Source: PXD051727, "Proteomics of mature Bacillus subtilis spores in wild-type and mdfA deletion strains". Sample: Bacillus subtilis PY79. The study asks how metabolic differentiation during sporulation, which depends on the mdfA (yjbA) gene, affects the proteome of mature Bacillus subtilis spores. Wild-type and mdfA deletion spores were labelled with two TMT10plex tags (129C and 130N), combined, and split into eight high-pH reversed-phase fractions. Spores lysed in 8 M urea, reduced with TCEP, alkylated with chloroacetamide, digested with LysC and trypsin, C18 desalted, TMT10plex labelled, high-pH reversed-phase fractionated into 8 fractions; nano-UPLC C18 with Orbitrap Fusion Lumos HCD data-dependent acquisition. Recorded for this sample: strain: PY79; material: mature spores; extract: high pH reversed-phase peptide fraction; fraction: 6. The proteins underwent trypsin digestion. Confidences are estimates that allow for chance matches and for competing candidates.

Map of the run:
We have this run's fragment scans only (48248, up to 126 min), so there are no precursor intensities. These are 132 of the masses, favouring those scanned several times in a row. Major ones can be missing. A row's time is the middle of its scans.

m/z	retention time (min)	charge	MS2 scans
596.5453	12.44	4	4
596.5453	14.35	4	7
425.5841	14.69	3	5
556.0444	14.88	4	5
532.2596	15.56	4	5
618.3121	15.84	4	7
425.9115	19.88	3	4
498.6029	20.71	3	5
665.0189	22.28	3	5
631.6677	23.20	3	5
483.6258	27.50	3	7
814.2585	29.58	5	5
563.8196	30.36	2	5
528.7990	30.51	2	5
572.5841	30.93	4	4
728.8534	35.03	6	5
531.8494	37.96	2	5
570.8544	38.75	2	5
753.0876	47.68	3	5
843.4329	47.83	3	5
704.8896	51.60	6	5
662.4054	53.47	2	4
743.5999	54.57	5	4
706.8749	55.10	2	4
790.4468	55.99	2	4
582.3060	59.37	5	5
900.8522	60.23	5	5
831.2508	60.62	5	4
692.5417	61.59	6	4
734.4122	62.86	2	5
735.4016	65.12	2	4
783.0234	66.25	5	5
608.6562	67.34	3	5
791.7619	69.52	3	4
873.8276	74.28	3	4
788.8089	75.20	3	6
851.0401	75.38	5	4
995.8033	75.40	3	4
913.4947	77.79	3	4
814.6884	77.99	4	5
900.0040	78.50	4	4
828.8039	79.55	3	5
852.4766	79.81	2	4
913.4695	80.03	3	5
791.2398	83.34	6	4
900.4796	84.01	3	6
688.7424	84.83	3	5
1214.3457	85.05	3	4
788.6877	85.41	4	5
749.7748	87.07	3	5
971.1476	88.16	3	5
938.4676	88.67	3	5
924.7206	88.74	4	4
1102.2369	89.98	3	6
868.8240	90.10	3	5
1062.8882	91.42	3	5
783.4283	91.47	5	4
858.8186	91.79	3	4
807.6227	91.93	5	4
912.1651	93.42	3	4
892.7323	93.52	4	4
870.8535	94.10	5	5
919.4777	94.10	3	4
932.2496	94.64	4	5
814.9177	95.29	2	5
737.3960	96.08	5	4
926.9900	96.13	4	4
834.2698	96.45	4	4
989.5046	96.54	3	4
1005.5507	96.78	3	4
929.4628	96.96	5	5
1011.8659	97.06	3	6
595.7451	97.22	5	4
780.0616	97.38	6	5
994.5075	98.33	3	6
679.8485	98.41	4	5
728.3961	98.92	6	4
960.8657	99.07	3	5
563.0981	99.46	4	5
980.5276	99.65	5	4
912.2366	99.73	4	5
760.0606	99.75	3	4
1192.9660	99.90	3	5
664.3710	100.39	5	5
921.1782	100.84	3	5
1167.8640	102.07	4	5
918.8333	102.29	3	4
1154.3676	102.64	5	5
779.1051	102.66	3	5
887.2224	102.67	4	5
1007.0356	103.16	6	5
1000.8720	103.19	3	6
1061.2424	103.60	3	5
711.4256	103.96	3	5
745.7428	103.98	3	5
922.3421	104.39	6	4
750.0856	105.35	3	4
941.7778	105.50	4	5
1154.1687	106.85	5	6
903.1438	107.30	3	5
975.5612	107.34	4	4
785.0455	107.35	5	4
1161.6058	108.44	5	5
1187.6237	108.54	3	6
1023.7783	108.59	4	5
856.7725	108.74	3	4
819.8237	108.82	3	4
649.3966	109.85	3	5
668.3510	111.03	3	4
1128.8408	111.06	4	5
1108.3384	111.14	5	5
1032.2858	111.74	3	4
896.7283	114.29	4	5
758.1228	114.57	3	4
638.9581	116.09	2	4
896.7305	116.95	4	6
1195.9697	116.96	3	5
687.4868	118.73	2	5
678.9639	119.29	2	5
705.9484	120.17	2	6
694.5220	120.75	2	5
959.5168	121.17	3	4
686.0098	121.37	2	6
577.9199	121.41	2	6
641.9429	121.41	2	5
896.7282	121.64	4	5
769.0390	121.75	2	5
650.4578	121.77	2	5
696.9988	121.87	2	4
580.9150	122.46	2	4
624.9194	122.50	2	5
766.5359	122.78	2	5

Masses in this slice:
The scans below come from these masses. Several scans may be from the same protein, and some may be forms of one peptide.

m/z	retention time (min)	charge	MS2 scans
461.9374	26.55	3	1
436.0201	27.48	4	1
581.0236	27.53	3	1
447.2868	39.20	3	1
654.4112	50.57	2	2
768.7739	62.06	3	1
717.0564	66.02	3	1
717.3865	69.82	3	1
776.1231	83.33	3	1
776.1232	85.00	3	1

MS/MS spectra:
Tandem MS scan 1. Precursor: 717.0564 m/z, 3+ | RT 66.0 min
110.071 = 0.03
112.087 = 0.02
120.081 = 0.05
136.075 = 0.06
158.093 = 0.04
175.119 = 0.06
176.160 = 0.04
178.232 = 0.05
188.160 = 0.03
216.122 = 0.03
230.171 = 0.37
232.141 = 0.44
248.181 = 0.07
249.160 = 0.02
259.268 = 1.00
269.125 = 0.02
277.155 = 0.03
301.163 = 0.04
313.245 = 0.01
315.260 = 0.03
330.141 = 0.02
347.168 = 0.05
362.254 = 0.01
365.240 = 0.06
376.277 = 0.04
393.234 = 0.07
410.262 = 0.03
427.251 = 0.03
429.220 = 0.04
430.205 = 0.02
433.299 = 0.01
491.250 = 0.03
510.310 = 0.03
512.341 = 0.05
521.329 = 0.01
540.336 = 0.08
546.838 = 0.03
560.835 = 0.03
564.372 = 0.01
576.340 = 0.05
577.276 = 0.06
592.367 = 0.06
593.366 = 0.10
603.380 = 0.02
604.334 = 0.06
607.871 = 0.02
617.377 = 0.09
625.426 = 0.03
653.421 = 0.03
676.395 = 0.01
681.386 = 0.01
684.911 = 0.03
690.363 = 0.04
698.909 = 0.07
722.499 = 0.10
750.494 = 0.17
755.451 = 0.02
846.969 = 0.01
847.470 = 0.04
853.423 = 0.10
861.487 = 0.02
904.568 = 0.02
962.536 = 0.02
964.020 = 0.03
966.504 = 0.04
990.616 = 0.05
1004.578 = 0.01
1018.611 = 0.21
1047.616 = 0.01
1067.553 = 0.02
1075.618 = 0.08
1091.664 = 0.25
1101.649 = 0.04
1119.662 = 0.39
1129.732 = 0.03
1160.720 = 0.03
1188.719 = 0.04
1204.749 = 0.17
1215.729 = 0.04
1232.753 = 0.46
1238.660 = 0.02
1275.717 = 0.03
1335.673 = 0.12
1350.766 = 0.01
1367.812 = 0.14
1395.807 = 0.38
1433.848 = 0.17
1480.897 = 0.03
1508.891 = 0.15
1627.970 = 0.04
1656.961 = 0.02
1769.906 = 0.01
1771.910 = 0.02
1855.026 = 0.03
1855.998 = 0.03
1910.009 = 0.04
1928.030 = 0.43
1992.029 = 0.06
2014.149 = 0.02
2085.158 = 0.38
Ions assigned: y1 (175.119), y2 (232.141), y3 (347.168), b1 (393.234), b2 (750.494), b4 (904.568), b5 (1018.611), b6 (1119.662), b7 (1232.753), b8 (1395.807), b9 (1508.891), y1-NH3 (158.093), y3-NH3 (330.141), y4-CH4SO (430.205), y5-CH4SO (577.276), y6-CH4SO (690.363), y7-CH4SO (853.423), y8-CH4SO (966.504), y9-CH4SO (1067.553), y12-CH4SO (1335.673), b6-H2O (1101.649), b7-H2O 2+ (607.871), a1 (365.240), a2 (722.499), a5 (990.616), a6 (1091.664), a7 (1204.749), a8 (1367.812), a9 (1480.897), int PGN (269.125), int K(tmt)PG (512.341), immonium R-NH3 (112.087), immonium F (120.081), immonium Y (136.075), cleaved tag (230.171)
Best candidate: (tmt)-YK(tmt)PGNTLYLFM(ox)DGR
Chance of being right: 0.99
Lower-ranked matches: none
Source protein: Ribosome maturation factor RimM (rimM, O31740)

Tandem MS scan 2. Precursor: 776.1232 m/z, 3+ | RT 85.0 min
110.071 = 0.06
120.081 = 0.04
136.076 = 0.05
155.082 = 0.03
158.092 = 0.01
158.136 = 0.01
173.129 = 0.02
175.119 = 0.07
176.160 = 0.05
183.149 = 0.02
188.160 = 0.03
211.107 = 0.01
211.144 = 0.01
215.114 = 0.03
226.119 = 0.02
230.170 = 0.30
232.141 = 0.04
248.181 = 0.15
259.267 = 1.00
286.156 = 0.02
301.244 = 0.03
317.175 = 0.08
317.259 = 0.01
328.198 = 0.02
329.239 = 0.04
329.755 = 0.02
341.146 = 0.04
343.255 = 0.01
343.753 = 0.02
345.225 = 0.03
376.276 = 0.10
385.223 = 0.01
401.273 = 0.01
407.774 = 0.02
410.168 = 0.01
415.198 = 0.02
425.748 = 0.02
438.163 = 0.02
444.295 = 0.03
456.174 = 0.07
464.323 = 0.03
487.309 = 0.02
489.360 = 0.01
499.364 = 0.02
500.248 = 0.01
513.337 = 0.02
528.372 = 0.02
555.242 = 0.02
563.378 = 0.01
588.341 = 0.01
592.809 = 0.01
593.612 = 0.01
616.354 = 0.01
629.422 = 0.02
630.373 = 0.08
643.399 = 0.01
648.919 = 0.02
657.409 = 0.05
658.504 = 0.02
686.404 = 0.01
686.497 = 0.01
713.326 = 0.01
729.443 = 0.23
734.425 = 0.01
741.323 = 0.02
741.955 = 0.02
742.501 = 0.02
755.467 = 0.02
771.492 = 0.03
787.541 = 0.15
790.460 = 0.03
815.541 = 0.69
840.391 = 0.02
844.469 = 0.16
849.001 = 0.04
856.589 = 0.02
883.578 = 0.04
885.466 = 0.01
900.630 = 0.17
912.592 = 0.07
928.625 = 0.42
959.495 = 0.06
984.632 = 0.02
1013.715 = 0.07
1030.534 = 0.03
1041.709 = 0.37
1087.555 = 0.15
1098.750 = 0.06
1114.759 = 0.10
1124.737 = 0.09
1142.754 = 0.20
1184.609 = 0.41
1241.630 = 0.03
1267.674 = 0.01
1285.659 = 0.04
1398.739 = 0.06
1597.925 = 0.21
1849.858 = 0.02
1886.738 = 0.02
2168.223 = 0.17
Ions assigned: y1 (175.119), y2 (232.141), y3 (345.225), y4 (444.295), y5 (630.373), y6 (729.443), y7 (844.469), y8 (959.495), y9 (1030.534), y10 (1087.555), y11 (1184.609), y11 2+ (592.809), y12 (1285.659), y13 (1398.739), b1 (329.239), b2 (686.497), b2 2+ (343.753), b3 (815.541), b4 (928.625), b5 (1041.709), b6 (1142.754), b8 2+ (648.919), b10 2+ (741.955), b11 (1597.925), b12 2+ (849.001), y1-NH3 (158.092), y2-NH3 (215.114), y3-NH3 (328.198), b6-H2O (1124.737), b11-H2O 2+ (790.460), a1 (301.244), a2 (658.504), a3 (787.541), a4 (900.630), a5 (1013.715), a6 (1114.759), int PG (155.082), int PGA (226.119), int VW (286.156), int PGAN(deam) (341.146), int VWV (385.223), int PGAN(deam)D (456.174), int K(tmt)E (487.309), int DVWV (500.248), int PGAN(deam)DV (555.242), cleaved tag (230.170)
Best candidate: (tmt)-VK(tmt)EILTPGAN(deam)DVWVIGR
Chance of being right: 0.99
Lower-ranked matches: none
Source protein: Ribosome maturation factor RimM (rimM, O31740)

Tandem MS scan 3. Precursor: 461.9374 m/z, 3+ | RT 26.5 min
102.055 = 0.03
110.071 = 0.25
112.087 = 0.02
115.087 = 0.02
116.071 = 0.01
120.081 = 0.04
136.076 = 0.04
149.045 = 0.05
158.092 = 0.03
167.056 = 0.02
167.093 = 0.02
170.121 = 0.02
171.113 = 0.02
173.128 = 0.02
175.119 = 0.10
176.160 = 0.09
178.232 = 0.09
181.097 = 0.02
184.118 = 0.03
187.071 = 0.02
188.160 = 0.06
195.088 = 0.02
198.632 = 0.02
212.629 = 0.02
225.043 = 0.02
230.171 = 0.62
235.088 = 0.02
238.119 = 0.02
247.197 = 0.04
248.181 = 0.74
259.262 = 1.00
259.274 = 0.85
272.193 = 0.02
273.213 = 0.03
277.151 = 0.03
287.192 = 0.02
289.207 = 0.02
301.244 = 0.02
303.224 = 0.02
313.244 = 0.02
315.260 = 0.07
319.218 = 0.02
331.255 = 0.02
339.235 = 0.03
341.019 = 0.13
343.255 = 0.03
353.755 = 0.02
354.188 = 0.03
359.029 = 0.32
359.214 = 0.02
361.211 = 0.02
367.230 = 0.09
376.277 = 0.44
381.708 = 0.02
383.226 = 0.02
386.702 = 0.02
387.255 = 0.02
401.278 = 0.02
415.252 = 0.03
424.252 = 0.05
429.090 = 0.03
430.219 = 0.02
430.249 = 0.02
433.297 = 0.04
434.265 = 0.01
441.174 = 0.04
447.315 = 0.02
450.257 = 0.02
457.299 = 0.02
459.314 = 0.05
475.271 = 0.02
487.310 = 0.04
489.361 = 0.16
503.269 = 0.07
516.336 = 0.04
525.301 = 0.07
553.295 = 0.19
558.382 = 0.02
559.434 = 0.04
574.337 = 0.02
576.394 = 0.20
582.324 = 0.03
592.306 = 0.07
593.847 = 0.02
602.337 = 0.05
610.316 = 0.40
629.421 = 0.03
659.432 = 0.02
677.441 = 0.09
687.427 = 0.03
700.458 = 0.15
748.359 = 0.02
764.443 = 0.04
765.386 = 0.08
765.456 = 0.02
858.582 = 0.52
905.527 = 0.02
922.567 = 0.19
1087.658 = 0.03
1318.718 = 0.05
Ions assigned: y1 (376.277), y2 (489.361), y3 (576.394), y4 (677.441), b1 (367.230), b1 2+ (184.118), b2 (424.252), b2 2+ (212.629), b3 (553.295), b3 2+ (277.151), b4 (610.316), b5 2+ (354.188), y3-H2O (558.382), y4-H2O (659.432), b4-H2O (592.306), a1 (339.235), a3 (525.301), a4 (582.324), immonium E (102.055), immonium H (110.071), cleaved tag (230.171)
Best candidate: (tmt)-HGEGPTSLK(tmt)
Chance of being right: 0.99
Lower-ranked matches: none
Source protein: HTH-type transcriptional regulator CymR (cymR, O34527)

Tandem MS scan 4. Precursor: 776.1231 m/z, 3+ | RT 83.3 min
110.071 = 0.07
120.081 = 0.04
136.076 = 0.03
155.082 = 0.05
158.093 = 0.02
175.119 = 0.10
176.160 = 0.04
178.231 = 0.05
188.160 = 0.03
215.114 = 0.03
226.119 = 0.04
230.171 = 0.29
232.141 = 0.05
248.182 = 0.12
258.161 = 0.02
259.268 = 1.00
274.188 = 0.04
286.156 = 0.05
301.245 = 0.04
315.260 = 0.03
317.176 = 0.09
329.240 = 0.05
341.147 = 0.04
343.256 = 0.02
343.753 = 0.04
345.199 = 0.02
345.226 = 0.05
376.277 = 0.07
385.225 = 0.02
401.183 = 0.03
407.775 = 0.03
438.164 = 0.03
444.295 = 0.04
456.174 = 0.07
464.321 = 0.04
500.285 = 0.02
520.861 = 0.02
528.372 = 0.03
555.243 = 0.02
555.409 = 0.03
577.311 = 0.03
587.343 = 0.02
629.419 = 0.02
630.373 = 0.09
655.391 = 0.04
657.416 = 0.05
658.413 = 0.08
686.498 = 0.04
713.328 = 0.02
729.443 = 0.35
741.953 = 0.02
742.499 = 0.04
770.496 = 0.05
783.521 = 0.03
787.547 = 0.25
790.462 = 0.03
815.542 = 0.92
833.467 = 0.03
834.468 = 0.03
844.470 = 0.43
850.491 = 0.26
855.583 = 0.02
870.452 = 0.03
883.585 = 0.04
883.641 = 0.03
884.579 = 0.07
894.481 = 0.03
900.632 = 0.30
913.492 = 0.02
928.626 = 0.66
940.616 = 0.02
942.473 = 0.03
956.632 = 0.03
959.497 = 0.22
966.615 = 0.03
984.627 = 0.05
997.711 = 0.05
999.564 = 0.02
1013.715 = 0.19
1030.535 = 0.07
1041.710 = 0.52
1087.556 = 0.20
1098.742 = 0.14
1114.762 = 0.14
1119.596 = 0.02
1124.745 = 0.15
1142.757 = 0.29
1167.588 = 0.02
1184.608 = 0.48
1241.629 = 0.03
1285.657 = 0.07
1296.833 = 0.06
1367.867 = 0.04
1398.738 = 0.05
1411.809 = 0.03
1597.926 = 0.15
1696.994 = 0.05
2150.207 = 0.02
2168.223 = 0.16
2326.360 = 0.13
The same precursor as scan 2, but 2 min earlier. Recurring here: that scan's y6, y7, y8, y9, y10, y11, y12 and y13.
Ions assigned: y1 (175.119), y2 (232.141), y3 (345.226), y4 (444.295), y5 (630.373), y6 (729.443), y7 (844.470), y8 (959.497), y9 (1030.535), y10 (1087.556), y11 (1184.608), y12 (1285.657), y13 (1398.738), y16 2+ (999.564), b1 (329.240), b2 (686.498), b2 2+ (343.753), b3 (815.542), b4 (928.626), b5 (1041.710), b6 (1142.757), b8 (1296.833), b9 (1367.867), b10 2+ (741.953), b11 (1597.926), b12 (1696.994), y1-NH3 (158.093), y2-NH3 (215.114), y8-NH3 (942.473), y11-NH3 (1167.588), b6-H2O (1124.745), b11-H2O 2+ (790.462), a1 (301.245), a3 (787.547), a4 (900.632), a5 (1013.715), a6 (1114.762), parent (2326.360), int PG (155.082), int PGA (226.119), int VW-CO (258.161), int VW (286.156), int PGAN(deam) (341.147), int VWV (385.225), int DVW (401.183), int PGAN(deam)D (456.174), int PGAN(deam)DV (555.243), cleaved tag (230.171)
Best candidate: (tmt)-VK(tmt)EILTPGAN(deam)DVWVIGR
Chance of being right: 0.99
Lower-ranked matches: none
Source protein: Ribosome maturation factor RimM (rimM, O31740)

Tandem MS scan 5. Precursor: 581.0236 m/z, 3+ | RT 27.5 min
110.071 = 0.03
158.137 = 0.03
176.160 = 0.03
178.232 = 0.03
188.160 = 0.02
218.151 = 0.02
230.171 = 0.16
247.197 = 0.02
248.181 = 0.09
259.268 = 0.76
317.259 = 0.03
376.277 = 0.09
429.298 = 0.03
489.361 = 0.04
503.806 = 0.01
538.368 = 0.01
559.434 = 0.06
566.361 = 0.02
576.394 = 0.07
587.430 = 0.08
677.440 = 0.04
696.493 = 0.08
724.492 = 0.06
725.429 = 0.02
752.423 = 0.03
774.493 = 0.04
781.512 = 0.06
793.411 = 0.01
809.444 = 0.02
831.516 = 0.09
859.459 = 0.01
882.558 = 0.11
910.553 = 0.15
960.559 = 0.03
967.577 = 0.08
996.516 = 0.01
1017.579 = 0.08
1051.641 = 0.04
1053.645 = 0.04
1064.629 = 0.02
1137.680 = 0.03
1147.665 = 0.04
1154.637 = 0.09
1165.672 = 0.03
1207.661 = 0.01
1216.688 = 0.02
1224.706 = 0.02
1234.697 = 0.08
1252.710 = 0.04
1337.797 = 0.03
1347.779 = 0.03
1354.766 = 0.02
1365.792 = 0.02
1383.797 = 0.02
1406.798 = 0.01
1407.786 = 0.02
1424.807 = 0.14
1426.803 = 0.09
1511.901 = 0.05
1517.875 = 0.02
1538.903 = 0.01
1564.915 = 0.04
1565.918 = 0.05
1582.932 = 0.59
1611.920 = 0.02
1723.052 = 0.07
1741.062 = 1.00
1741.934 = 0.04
Relative to scan 3, this peptide measures about 357.26 Da heavier. Shared peaks include scan 3's y1, y2, y3 and y4. Shifted by that mass: that scan's b1 to 724.492 (b2 here), b2 to 781.512 (b3 here), b3 to 910.553 (b4 here), b4 to 967.577 (b5 here).
Ions assigned: y1 (376.277), y2 (489.361), y3 (576.394), y4 (677.440), y5 (774.493), y6 (831.516), y7 (960.559), y8 (1017.579), y9 (1154.637), b1 (587.430), b2 (724.492), b3 (781.512), b4 (910.553), b5 (967.577), b6 (1064.629), b7 (1165.672), b8 (1252.710), b9 (1365.792), b7-H2O (1147.665), b8-H2O (1234.697), b9-H2O (1347.779), a1 (559.434), a2 (696.493), a4 (882.558), a7 (1137.680), a8 (1224.706), a9 (1337.797), parent (1741.062), immonium H (110.071), cleaved tag (230.171)
Best candidate: (tmt)-K(tmt)HGEGPTSLK(tmt)
Chance of being right: 0.99
Lower-ranked matches: none
Source protein: HTH-type transcriptional regulator CymR (cymR, O34527)

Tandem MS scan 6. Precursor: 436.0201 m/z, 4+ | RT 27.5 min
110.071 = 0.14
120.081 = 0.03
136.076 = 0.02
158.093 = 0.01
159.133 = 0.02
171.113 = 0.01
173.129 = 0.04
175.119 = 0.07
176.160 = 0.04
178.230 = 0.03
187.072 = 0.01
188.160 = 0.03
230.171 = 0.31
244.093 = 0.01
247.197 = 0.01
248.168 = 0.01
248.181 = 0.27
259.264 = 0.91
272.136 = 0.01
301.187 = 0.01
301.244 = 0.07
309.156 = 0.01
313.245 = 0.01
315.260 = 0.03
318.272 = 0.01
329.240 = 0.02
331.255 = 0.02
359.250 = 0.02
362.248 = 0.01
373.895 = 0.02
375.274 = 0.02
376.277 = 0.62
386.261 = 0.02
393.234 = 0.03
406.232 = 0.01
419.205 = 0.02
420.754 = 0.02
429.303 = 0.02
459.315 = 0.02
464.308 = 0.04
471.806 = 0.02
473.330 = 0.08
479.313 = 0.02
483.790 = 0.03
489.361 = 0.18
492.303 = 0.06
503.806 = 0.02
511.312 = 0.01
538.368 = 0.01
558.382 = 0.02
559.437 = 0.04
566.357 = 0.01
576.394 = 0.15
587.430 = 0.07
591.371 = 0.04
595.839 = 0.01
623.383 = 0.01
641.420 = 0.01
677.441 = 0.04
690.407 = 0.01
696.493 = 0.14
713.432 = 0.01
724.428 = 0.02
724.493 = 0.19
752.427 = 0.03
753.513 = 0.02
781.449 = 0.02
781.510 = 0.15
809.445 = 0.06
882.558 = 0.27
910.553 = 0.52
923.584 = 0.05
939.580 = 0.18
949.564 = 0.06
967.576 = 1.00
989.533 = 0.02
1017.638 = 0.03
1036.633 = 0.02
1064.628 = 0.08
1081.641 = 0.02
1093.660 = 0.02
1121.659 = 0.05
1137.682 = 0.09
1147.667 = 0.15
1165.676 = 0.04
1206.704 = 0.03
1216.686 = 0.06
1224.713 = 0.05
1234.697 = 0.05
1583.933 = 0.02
The same neutral mass as scan 5, at another charge and at about the same time. Recurring here: scan 5's b4, b5, b6, b7, y1, y2, y3 and y4.
Ions assigned: y1 (376.277), y2 (489.361), y3 (576.394), y4 (677.441), b1 (587.430), b2 (724.493), b3 (781.510), b4 (910.553), b5 (967.576), b6 (1064.628), b7 (1165.676), y1-NH3 (359.250), y3-H2O (558.382), b5-H2O (949.564), b7-H2O (1147.667), b8-H2O (1234.697), a1 (559.437), a2 (696.493), a3 (753.513), a4 (882.558), a5 (939.580), a6 (1036.633), a7 (1137.682), int GE (187.072), int GEG (244.093), immonium H (110.071), cleaved tag (230.171)
Best candidate: (tmt)-K(tmt)HGEGPTSLK(tmt)
Chance of being right: 0.99
Lower-ranked matches: none
Source protein: HTH-type transcriptional regulator CymR (cymR, O34527)

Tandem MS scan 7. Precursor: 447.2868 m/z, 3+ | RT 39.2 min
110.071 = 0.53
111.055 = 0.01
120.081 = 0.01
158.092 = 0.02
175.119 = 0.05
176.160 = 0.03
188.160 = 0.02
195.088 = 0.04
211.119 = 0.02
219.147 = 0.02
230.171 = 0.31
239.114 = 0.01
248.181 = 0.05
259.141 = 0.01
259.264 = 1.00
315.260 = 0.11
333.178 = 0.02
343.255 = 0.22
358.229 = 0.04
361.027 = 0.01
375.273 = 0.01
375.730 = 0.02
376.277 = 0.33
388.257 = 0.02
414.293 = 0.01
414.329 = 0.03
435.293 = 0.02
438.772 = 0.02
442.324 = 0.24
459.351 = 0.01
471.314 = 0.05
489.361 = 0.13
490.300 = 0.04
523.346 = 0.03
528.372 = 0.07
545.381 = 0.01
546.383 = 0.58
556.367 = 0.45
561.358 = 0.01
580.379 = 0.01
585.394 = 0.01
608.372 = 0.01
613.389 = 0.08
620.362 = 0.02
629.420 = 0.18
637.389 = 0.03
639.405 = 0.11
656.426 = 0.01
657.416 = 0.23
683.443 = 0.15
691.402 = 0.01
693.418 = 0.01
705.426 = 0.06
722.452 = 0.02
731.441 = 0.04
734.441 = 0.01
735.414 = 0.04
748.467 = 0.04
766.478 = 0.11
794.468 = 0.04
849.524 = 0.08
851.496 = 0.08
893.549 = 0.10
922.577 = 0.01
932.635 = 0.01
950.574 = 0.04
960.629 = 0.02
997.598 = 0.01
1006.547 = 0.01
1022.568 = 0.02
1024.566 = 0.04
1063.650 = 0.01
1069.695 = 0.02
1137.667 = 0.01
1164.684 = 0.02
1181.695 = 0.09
Ions assigned: y1 (376.277), y2 (489.361), y3 (546.383), y4 (683.443), y7 (997.598), b1 (343.255), b2 (442.324), b3 (556.367), b4 (657.416), b5 (794.468), b6 (851.496), y5-H2O (766.478), y7-H2O 2+ (490.300), b4-H2O (639.405), a1 (315.260), a2 (414.329), a3 (528.372), a4 (629.420), int HG (195.088), int TH-CO (211.119), int TH (239.114), immonium H (110.071), cleaved tag (230.171)
Best candidate: (tmt)-IVNTHGIK(tmt)
Chance of being right: 0.99
Lower-ranked matches: none
Source protein: Ribosome maturation factor RimM (rimM, O31740)
Likely also present: (tmt)-AGIHPNFK(tmt), 3+, precursor 447.94. Ions: b2 (358.229), b3 (471.314), y2 (523.346), b4 (608.372), y3 (637.389), b5 (705.426), y4 (734.441)

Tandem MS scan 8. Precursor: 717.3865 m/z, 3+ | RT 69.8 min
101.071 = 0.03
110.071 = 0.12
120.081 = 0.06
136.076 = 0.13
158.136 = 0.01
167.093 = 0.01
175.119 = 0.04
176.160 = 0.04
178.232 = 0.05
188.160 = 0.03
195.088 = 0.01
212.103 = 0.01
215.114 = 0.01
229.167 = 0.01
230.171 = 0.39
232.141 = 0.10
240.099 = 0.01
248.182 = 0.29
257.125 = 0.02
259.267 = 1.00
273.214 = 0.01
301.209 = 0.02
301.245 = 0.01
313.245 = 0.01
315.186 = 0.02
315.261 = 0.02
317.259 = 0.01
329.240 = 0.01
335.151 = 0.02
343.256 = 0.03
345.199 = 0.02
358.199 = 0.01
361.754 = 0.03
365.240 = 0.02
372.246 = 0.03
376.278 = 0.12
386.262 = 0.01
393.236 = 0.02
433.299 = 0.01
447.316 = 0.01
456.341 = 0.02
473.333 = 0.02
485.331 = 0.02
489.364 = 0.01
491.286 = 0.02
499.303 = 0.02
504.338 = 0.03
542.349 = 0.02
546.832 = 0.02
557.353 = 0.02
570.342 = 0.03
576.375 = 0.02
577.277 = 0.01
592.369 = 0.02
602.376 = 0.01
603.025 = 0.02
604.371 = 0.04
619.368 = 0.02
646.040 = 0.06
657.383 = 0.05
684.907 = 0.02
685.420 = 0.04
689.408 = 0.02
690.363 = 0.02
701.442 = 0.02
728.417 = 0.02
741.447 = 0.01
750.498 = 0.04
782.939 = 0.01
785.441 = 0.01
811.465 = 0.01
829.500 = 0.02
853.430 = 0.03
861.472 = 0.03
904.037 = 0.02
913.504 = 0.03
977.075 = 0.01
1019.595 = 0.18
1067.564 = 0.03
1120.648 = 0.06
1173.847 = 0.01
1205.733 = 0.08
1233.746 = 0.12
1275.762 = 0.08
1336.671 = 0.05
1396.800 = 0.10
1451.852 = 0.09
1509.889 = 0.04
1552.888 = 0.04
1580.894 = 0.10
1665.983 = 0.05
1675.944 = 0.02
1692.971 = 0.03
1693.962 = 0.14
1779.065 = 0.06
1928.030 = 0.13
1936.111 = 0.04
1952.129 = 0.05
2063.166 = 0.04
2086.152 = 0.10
Against scan 1, the neutral mass is about 0.99 Da heavier. Shared peaks include that scan's b1, b2, y1 and y2. Shifted by that mass: that scan's b5 to 1019.595, b6 to 1120.648, b7 to 1233.746, b8 to 1396.800, b9 to 1509.889.
Ions assigned: y1 (175.119), y2 (232.141), b1 (393.236), b2 (750.498), b5 (1019.595), b6 (1120.648), b7 (1233.746), b8 (1396.800), b9 (1509.889), y2-NH3 (215.114), y5-CH4SO (577.277), y6-CH4SO (690.363), y7-CH4SO (853.430), y9-CH4SO (1067.564), y12-CH4SO (1336.671), a1 (365.240), a7 (1205.733), immonium F (120.081), immonium Y (136.076), cleaved tag (230.171)
Best candidate: (tmt)-YK(tmt)PGN(deam)TLYLFM(ox)DGR
Chance of being right: 0.95
Lower-ranked matches: none
Source protein: Ribosome maturation factor RimM (rimM, O31740)

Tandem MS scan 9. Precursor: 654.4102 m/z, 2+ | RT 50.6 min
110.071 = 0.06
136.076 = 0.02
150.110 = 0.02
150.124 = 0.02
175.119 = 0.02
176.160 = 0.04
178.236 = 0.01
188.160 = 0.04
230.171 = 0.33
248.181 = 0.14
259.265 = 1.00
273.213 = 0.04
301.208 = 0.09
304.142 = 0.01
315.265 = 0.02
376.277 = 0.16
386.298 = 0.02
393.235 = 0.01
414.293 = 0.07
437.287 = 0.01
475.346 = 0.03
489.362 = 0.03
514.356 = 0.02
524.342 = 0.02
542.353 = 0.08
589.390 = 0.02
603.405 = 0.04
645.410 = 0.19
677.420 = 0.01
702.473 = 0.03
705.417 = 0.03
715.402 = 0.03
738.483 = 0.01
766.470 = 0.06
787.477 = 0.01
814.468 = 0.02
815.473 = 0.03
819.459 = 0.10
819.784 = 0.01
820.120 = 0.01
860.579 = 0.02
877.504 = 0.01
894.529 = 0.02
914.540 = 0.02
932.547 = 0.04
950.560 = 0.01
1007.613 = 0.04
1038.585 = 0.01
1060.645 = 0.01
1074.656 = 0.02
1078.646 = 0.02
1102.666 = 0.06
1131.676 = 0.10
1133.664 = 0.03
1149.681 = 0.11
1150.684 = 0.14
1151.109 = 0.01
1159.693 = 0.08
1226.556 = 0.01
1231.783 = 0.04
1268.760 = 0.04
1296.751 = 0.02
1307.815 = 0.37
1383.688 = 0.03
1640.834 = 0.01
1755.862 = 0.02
Ions assigned: y1 (376.277), y2 (489.362), y3 (603.405), y4 (766.470), y5 (894.529), y6 (1007.613), b1 (301.208), b2 (414.293), b3 (542.353), b4 (705.417), b5 (819.459), b6 (932.547), y5-NH3 (877.504), b3-H2O (524.342), b6-H2O (914.540), a1 (273.213), a2 (386.298), a3 (514.356), a4 (677.420), parent-H2O 2+ (645.410), parent (1307.815), immonium Y (136.076), cleaved tag (230.171)
Best candidate: (tmt)-ALQYNIK(tmt)
Chance of being right: 0.99
Lower-ranked matches: none
Source protein: Alkaline phosphatase 3 (phoB, P19405)

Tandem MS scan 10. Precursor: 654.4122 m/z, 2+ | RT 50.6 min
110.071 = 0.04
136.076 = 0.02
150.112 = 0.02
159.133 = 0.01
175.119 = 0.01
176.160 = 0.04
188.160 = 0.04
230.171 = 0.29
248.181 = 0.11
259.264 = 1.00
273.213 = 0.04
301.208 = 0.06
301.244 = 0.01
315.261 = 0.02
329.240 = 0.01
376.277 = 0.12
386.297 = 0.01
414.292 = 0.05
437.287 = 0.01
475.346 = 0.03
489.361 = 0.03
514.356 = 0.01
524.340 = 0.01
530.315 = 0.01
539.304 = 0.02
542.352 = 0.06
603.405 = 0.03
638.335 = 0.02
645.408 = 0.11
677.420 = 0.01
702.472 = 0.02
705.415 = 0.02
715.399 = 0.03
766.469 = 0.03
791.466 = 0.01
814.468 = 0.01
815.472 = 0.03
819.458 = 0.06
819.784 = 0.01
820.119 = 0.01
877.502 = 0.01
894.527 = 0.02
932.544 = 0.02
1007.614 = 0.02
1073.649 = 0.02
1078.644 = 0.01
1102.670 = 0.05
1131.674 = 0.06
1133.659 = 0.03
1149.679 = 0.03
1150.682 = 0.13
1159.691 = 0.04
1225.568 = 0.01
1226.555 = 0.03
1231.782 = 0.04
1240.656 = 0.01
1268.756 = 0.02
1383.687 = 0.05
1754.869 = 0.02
The same precursor as scan 9 and at about the same time. Recurring here: scan 9's b5, b6, y1, y2, y3, y4, y5 and y6.
Ions assigned: y1 (376.277), y2 (489.361), y3 (603.405), y4 (766.469), y5 (894.527), y6 (1007.614), b1 (301.208), b2 (414.292), b3 (542.352), b4 (705.415), b5 (819.458), b6 (932.544), y5-NH3 (877.502), b3-H2O (524.340), a1 (273.213), a2 (386.297), a3 (514.356), a4 (677.420), a5 (791.466), parent-H2O 2+ (645.408), immonium Y (136.076), cleaved tag (230.171)
Best candidate: (tmt)-ALQYNIK(tmt)
Chance of being right: 0.90
Lower-ranked matches: none
Source protein: Alkaline phosphatase 3 (phoB, P19405)

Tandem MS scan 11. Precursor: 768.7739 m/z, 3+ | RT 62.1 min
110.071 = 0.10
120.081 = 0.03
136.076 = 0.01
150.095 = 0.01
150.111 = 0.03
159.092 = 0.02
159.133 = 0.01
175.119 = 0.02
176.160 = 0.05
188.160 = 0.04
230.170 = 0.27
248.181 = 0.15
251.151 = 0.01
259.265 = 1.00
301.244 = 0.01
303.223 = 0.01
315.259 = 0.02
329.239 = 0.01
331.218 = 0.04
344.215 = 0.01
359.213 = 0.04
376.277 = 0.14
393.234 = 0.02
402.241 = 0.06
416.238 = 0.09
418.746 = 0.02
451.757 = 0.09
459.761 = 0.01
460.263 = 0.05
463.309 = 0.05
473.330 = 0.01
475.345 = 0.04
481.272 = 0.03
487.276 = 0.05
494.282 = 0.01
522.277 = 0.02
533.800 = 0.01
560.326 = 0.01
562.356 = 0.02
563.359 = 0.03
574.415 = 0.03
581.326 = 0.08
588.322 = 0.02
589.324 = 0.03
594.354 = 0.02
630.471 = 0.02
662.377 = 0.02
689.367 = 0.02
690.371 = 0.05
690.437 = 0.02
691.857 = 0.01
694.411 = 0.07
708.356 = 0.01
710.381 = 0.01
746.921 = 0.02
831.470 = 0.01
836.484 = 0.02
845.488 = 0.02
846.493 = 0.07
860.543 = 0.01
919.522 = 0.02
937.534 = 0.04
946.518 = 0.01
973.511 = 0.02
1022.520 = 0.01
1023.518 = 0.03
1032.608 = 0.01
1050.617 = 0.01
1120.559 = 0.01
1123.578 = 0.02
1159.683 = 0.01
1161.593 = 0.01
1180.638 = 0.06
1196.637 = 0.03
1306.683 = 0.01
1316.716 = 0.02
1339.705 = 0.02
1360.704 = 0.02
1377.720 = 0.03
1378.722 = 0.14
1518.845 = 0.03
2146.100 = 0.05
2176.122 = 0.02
Ions assigned: y1 (376.277), y2 (463.309), y4 (690.437), y6 (860.543), b1 (344.215), b2 (481.272), b3 (594.354), b5 (836.484), b5 2+ (418.746), b6 (937.534), b7 (1050.617), b9 (1316.716), b6-H2O (919.522), b6-H2O 2+ (460.263), b7-H2O (1032.608), immonium H (110.071), cleaved tag (230.170)
Best candidate: (tmt)-NHILETLHEQGINISK(tmt)
Chance of being right: 0.99
Lower-ranked matches: none
Source protein: Probable butyrate kinase (buk, P54532)

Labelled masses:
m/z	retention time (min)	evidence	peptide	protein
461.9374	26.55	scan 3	(tmt)-HGEGPTSLK(tmt)	cymR
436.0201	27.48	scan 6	(tmt)-K(tmt)HGEGPTSLK(tmt)	cymR
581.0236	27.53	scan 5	(tmt)-K(tmt)HGEGPTSLK(tmt)	cymR
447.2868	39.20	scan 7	(tmt)-IVNTHGIK(tmt)	rimM
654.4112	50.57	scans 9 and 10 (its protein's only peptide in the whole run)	(tmt)-ALQYNIK(tmt)	phoB (rests on one peptide)
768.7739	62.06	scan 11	(tmt)-NHILETLHEQGINISK(tmt)	buk
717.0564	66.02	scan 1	(tmt)-YK(tmt)PGNTLYLFM(ox)DGR	rimM
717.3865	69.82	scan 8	(tmt)-YK(tmt)PGN(deam)TLYLFM(ox)DGR	rimM
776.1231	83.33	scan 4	(tmt)-VK(tmt)EILTPGAN(deam)DVWVIGR	rimM
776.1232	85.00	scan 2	(tmt)-VK(tmt)EILTPGAN(deam)DVWVIGR	rimM

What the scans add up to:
- Scans 1, 2, 4, 7 and 8: 3 peptides of Ribosome maturation factor RimM (rimM, O31740). These scans cover residues 11-18, 34-47 and 122-138 of its 174 residues.
- Scans 3, 5 and 6: 2 peptides of HTH-type transcriptional regulator CymR (cymR, O34527). These scans cover residues 20-29 of its 138 residues.